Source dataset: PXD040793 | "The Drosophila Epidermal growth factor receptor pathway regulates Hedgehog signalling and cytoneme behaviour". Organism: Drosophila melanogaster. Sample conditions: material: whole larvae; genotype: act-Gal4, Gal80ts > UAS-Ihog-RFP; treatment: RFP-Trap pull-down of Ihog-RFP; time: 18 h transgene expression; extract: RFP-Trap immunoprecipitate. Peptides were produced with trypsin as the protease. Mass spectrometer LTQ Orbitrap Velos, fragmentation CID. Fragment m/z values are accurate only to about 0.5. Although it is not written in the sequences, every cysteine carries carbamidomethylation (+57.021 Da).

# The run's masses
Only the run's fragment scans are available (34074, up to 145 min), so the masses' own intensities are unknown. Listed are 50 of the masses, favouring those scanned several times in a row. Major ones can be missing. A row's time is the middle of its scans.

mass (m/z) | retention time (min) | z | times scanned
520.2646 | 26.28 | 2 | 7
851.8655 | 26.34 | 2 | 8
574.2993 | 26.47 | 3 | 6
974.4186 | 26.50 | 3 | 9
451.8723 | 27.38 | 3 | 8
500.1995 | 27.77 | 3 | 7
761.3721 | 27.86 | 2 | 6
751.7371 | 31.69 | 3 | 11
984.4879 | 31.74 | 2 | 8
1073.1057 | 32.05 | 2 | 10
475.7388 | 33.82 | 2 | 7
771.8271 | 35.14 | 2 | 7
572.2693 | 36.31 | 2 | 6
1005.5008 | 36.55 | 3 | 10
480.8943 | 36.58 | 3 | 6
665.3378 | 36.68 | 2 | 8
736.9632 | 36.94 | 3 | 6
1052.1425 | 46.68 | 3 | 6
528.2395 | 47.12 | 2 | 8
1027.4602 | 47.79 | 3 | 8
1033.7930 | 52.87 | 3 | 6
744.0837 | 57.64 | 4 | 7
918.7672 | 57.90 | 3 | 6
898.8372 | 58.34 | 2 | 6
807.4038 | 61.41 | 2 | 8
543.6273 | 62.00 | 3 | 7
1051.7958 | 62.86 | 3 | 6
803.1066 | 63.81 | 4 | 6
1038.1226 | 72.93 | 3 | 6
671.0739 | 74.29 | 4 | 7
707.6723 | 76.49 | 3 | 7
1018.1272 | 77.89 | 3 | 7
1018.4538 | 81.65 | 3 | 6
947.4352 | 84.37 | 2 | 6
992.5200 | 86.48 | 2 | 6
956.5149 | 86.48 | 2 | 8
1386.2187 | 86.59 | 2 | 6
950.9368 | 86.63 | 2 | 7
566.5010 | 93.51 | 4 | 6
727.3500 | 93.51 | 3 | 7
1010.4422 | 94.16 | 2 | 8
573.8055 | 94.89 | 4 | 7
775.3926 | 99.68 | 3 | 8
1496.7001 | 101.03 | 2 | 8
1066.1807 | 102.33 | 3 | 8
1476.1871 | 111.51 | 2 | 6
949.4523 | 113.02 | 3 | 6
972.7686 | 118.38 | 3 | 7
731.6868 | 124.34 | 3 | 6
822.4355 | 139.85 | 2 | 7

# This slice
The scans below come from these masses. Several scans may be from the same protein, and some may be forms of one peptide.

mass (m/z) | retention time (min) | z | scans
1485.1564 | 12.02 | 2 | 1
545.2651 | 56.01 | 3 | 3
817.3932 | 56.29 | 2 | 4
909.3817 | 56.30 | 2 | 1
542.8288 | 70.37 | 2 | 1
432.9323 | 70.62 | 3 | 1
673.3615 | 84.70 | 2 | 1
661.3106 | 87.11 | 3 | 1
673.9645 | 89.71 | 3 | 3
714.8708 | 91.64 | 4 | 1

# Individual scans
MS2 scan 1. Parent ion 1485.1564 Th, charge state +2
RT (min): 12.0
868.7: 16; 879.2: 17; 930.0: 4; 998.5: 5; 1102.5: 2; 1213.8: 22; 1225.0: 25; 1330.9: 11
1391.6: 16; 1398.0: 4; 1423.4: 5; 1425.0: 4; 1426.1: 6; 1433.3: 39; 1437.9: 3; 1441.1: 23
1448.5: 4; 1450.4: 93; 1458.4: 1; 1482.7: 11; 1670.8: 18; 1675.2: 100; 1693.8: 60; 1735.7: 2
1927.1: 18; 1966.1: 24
Annotation: nothing assigned
Sequence: unidentified

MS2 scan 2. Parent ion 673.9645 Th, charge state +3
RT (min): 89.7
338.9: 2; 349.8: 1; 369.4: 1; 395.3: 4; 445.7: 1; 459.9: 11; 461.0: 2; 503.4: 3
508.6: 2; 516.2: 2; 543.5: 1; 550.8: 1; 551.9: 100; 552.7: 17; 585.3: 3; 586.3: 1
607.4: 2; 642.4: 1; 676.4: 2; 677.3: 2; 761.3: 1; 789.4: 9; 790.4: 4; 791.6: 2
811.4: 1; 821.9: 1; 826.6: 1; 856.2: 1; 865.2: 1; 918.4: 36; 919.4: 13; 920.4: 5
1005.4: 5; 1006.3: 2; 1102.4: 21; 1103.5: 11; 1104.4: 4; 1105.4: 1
Annotation: nothing assigned
Sequence: no peptide assigned

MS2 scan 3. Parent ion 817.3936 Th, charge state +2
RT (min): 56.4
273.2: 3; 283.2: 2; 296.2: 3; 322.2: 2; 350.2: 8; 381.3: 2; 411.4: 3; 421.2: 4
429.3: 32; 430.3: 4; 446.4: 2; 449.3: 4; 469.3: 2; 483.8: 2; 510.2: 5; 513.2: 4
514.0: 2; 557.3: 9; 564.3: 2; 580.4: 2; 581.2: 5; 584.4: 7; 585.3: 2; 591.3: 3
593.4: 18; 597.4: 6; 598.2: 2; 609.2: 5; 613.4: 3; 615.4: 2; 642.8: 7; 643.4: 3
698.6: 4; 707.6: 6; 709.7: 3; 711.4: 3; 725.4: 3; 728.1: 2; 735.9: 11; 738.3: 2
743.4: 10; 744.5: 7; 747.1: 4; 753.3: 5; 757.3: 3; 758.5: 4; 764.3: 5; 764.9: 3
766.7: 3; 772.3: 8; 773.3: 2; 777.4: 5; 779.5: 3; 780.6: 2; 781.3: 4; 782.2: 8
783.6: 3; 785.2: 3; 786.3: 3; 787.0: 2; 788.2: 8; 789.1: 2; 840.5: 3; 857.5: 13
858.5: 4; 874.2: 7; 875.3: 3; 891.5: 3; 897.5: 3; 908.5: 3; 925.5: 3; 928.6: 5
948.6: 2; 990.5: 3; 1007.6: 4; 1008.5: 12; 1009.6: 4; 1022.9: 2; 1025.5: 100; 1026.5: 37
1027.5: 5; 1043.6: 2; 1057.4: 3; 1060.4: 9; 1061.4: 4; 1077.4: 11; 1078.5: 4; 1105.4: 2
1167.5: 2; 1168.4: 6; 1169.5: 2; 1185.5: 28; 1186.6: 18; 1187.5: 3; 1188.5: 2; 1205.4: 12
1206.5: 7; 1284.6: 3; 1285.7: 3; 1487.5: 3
Annotation: y5+ 557.3; y6+ +W 743.4; y7+ +N 857.5; y9+ +PA 1025.5; y10+ +C 1185.5; y10++ 593.4; y13++ +GEV 735.9; b3+ +YGE 350.2; b4+ +V 449.3; b5+ +C 609.2; b7+ +PA 777.4; b8+ +N 891.5; b9+ +W 1077.4; b10+ +K 1205.4; y6-H2O+ 725.4; y9-H2O+ 1007.6; y9-NH3+ 1008.5; b5-H2O+ 591.3; b9-NH3+ 1060.4; a4+ 421.2; a5+ 581.2; y4+ or y7++ 429.3; y7+ isotope 858.5; y9-NH3+ isotope 1009.6; y9+ isotope 1026.5; b9-NH3+ isotope 1061.4; b9+ isotope 1078.5; y10+ isotope 1186.6; b10+ isotope 1206.5
Sequence: YGEVCPANWKPGQK
Est. probability: 99%

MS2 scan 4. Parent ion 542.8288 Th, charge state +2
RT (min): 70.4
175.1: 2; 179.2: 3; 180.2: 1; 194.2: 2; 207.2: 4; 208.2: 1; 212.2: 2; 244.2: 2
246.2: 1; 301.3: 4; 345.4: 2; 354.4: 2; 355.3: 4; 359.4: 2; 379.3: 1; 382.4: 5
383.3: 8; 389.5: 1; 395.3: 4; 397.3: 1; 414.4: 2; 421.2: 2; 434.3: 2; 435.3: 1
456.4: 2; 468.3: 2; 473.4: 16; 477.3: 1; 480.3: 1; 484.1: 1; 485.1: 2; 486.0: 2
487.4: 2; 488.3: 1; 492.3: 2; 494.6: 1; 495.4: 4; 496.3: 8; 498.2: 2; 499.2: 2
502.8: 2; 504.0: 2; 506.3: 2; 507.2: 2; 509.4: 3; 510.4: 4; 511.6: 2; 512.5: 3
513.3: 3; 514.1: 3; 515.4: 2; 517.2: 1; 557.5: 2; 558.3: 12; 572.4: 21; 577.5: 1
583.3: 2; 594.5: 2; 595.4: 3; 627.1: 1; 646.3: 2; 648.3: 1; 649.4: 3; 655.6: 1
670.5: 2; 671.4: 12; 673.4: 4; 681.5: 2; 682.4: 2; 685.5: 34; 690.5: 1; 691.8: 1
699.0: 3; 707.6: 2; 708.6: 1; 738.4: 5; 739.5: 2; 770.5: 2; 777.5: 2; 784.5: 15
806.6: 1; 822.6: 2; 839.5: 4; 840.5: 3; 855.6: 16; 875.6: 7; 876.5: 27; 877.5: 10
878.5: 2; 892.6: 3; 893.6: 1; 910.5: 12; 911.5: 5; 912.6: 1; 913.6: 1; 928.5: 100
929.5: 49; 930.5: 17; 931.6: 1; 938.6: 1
Annotation: y4+ 473.4; y5+ +V 572.4; y6+ +L 685.5; y7+ +V 784.5; y8+ +A 855.6; b3+ +QTA 301.3; b8+ 839.5; b9+ +A 910.5; b2-H2O+ 212.2; b4-H2O+ 382.4; b4-NH3+ 383.3; b5-H2O+ 495.4; b5-NH3+ 496.3; b6-NH3+ 595.4; b8-NH3+ 822.6; b9-H2O+ 892.6; b8+ isotope 840.5; b9+ isotope 911.5
Sequence: QTAVLVNIAR
Est. probability: 99%

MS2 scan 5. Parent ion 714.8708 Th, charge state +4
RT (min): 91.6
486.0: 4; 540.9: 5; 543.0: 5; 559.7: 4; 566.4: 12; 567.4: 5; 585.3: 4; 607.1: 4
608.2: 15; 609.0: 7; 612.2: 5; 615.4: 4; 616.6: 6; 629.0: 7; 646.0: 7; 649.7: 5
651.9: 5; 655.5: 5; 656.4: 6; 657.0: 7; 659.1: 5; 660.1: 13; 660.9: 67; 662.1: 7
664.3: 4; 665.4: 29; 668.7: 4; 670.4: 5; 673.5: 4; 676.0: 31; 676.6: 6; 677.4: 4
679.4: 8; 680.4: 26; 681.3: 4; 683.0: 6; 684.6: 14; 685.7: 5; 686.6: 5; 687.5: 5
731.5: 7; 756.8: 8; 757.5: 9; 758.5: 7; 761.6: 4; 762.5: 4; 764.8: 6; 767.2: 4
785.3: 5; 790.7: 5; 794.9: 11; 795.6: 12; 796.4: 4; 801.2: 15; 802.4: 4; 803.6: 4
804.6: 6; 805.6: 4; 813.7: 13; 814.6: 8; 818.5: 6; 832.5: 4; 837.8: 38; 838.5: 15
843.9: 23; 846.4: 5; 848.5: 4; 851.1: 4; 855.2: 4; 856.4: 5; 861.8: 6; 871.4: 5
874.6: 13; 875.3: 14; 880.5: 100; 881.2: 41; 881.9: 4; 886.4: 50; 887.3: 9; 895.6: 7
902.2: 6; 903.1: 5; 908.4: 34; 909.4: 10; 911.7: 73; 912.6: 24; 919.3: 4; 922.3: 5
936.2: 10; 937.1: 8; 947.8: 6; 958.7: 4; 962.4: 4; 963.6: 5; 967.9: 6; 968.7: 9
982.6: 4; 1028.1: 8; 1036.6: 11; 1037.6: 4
Annotation: y4+ 566.4; y5+ +V 665.4; y7+ +CH 962.4; y11++ 660.1; y13++ +GH 756.8; y14++ +L 813.7; y16++ +PV 911.7; y16+++ 608.2; y18++ +HI 1036.6; y23+++ 886.4; b5+ 585.3
Sequence: SIQQQSLHIPVLGHAEGVCHVYIDR
Est. probability: 99%

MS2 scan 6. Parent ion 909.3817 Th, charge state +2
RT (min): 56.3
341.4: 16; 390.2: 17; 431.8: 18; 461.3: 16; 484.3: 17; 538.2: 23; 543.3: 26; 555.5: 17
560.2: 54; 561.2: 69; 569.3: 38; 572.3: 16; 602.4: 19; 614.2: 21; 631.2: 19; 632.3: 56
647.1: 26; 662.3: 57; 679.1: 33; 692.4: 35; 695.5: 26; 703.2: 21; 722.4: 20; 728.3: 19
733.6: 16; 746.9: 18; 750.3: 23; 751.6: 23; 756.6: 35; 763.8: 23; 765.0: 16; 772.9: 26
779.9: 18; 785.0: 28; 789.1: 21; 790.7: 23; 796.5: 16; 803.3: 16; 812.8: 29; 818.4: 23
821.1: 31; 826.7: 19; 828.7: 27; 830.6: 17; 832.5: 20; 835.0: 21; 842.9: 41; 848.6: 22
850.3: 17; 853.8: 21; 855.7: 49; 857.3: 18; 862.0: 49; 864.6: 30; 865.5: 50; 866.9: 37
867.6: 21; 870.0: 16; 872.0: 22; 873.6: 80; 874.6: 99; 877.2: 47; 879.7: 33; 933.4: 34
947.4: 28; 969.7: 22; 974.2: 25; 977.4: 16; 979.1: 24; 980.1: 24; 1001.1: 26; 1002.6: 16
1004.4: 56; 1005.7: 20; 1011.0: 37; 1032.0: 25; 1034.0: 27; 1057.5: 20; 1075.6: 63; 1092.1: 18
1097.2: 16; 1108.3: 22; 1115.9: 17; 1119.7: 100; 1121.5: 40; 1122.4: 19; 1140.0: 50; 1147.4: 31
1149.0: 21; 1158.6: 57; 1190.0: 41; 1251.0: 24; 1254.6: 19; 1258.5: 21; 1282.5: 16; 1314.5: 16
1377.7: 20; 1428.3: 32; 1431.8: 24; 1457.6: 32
Annotation: nothing assigned
Sequence: unassigned

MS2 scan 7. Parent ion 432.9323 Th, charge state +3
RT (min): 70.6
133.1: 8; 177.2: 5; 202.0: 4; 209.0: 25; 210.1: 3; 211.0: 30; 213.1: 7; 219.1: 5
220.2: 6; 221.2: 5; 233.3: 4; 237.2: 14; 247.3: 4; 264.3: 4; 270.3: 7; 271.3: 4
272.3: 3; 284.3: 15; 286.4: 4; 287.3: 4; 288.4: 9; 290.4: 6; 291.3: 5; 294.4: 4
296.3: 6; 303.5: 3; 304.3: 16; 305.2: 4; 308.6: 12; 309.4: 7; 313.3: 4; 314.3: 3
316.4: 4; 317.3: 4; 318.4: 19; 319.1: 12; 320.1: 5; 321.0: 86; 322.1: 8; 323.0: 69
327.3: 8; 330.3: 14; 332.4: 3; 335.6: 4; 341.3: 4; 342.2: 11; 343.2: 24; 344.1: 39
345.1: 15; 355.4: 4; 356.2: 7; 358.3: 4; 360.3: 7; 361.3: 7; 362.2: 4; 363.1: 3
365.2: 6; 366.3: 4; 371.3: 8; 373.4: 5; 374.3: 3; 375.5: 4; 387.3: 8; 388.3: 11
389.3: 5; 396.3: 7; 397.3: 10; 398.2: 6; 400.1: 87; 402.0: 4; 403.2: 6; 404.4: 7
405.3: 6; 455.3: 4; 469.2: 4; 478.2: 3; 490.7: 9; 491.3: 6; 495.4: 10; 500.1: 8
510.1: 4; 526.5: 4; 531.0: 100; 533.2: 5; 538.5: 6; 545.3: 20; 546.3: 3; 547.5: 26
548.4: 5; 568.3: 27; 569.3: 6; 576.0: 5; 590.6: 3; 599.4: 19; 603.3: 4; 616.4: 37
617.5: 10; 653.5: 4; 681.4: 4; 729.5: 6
Annotation: y4+ 545.3; y5+ +A 616.4; y5++ 308.6; y6+ +I 729.5; y8++ +FI 495.4; y9++ +A 531.0; y10++ +H 599.4; y10+++ 400.1; b2+ +VH 237.2; b4+ +AF 455.3; b5+ +I 568.3; b6+ +I 681.4; y4+ isotope 546.3; b5+ isotope 569.3; y5+ isotope 617.5
Sequence: VHAFIIAELRK
Est. probability: 99%

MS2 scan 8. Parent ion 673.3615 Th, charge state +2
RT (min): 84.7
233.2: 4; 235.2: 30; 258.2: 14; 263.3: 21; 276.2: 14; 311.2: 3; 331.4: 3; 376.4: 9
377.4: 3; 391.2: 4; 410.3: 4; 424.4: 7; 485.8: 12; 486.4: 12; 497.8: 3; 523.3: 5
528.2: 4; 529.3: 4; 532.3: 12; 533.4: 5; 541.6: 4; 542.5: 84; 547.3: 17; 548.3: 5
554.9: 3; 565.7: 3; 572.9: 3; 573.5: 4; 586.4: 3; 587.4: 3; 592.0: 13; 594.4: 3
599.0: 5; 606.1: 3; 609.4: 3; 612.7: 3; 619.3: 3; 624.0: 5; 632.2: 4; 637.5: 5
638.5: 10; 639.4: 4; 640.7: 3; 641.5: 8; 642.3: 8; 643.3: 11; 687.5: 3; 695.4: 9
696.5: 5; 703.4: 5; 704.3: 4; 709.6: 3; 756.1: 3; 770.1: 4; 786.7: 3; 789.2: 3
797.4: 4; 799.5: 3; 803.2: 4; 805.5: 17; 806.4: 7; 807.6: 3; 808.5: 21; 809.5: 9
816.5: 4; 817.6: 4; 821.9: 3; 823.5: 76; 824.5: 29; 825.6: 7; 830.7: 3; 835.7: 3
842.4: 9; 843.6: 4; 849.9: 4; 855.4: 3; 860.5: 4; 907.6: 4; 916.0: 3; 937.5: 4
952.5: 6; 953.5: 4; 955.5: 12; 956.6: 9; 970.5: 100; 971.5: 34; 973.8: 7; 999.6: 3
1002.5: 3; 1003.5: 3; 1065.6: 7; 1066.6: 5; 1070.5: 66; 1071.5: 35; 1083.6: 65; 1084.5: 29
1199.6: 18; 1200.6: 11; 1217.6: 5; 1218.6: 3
Annotation: y2+ +EK 276.2; y3+ +D 391.2; y4+ +R 547.3; y6+ +YI 823.5; y7+ +F 970.5; y7++ 485.8; y8+ +I 1083.6; y8++ 542.5; y9++ +V 592.0; b2+ +YV 263.3; b3+ +I 376.4; b4+ +F 523.3; b6+ +YI 799.5; b7+ +R 955.5; b8+ +D 1070.5; b9+ +E 1199.6; y2-H2O+ 258.2; y4-H2O+ 529.3; y5-H2O+ 642.3; y5-NH3+ 643.3; y6-H2O+ 805.5; y7-H2O+ 952.5; y8-H2O+ 1065.6; b7-H2O+ 937.5; a2+ 235.2; b3+ isotope 377.4; y4+ isotope 548.3; y6+ isotope 824.5; b7+ isotope 956.6; y7+ isotope 971.5; b8+ isotope 1071.5; y8+ isotope 1084.5; b9+ isotope 1200.6
Sequence: YVIFYIRDEK
Est. probability: 99%

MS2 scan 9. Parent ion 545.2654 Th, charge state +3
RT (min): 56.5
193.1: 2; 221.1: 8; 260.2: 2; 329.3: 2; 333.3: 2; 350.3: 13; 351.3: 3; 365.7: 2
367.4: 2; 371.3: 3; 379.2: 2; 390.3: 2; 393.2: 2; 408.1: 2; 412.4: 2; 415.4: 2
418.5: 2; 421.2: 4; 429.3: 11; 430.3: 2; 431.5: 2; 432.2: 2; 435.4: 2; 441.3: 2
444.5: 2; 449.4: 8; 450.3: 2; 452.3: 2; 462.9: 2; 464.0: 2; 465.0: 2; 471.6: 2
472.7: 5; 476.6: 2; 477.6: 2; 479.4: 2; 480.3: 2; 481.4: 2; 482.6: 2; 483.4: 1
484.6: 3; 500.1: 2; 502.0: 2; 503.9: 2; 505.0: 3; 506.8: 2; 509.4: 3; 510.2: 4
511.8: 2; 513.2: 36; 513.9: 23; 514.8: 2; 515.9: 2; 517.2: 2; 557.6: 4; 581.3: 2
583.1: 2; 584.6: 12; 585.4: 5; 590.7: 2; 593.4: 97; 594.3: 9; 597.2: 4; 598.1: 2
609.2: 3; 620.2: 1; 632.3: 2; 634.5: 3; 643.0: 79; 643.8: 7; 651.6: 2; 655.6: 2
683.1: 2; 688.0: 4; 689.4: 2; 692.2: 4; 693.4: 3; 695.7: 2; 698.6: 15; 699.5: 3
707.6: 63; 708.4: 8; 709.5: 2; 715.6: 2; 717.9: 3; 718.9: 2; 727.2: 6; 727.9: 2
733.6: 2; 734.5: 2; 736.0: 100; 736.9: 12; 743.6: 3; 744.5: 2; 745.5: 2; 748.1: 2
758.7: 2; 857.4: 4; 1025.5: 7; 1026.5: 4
Same neutral mass as scan 3, at another charge and at about the same time. Recurring here: that scan's b3+, b4+, b5+, y5+, y7+, y9+, y10++ and y13++.
Annotation: y5+ 557.6; y7+ +NW 857.4; y8++ +A 465.0; y9+ +P 1025.5; y9++ 513.2; y10++ +C 593.4; y11++ +V 643.0; y12++ +E 707.6; y13++ +G 736.0; b2+ +YG 221.1; b3+ +E 350.3; b4+ +V 449.4; b5+ +C 609.2; y12-H2O++ 698.6; a2+ 193.1; y4+ or y7++ 429.3; y10-H2O++ or y10-NH3++ 584.6; b3+ isotope 351.3; b4+ isotope 450.3; y9+ isotope 1026.5
Sequence: YGEVCPANWKPGQK
Est. probability: 99%

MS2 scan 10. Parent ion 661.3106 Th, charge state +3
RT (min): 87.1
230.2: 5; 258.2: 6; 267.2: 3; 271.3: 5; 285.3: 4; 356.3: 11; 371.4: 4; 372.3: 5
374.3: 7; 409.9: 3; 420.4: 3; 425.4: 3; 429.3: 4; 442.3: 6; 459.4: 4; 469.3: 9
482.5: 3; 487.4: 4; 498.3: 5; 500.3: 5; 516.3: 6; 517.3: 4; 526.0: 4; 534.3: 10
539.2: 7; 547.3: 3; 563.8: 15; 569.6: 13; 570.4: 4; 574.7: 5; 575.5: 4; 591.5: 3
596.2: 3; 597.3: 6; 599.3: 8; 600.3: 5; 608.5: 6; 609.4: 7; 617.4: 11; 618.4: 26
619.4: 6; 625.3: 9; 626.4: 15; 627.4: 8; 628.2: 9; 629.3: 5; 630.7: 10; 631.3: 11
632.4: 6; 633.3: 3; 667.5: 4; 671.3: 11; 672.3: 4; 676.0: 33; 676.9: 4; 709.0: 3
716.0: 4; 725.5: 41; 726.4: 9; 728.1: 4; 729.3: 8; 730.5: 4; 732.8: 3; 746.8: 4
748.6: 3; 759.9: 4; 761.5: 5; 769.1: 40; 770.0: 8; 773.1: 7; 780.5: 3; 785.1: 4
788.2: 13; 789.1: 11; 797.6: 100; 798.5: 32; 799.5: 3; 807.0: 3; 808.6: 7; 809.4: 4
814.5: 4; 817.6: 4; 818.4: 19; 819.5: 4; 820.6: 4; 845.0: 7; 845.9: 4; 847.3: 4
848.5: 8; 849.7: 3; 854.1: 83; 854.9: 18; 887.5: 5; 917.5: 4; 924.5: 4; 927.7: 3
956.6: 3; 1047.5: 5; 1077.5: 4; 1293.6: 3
Annotation: y4+ 420.4; y5+ +N 534.3; y6+ +H 671.3; y7+ +F 818.4; y8+ +V 917.5; y9+ +C 1077.5; y11++ +SA 618.4; y12++ +D 676.0; y13++ +V 725.5; y14++ +S 769.1; y15++ +G 797.6; y16++ +L 854.1; y16+++ 569.6; y16-H2O+++ 563.8; y6+ isotope 672.3; y7+ isotope 819.5
Sequence: QFLGSVDSACVFHNASSR
Est. probability: 99%

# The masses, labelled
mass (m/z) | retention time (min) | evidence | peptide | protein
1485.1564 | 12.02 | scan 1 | not assigned | -
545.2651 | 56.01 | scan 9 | YGEVCPANWKPGQK | Prx2
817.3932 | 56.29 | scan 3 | YGEVCPANWKPGQK | Prx2
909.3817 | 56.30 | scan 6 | not assigned | -
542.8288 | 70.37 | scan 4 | QTAVLVNIAR | Glyoxylate reductase/hydroxypyruvate reductase (C6TP73)
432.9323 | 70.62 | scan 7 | VHAFIIAELRK | Past1
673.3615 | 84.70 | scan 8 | YVIFYIRDEK | tsr
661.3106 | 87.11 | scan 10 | QFLGSVDSACVFHNASSR | P5CS
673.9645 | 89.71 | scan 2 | not assigned | -
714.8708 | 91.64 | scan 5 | SIQQQSLHIPVLGHAEGVCHVYIDR | P5CS

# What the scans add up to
- Scans 5 and 10: 2 peptides of Delta-1-pyrroline-5-carboxylate synthase (P5CS, Q9VNW6). These scans cover residues 552-576 and 695-712 of its 776 residues.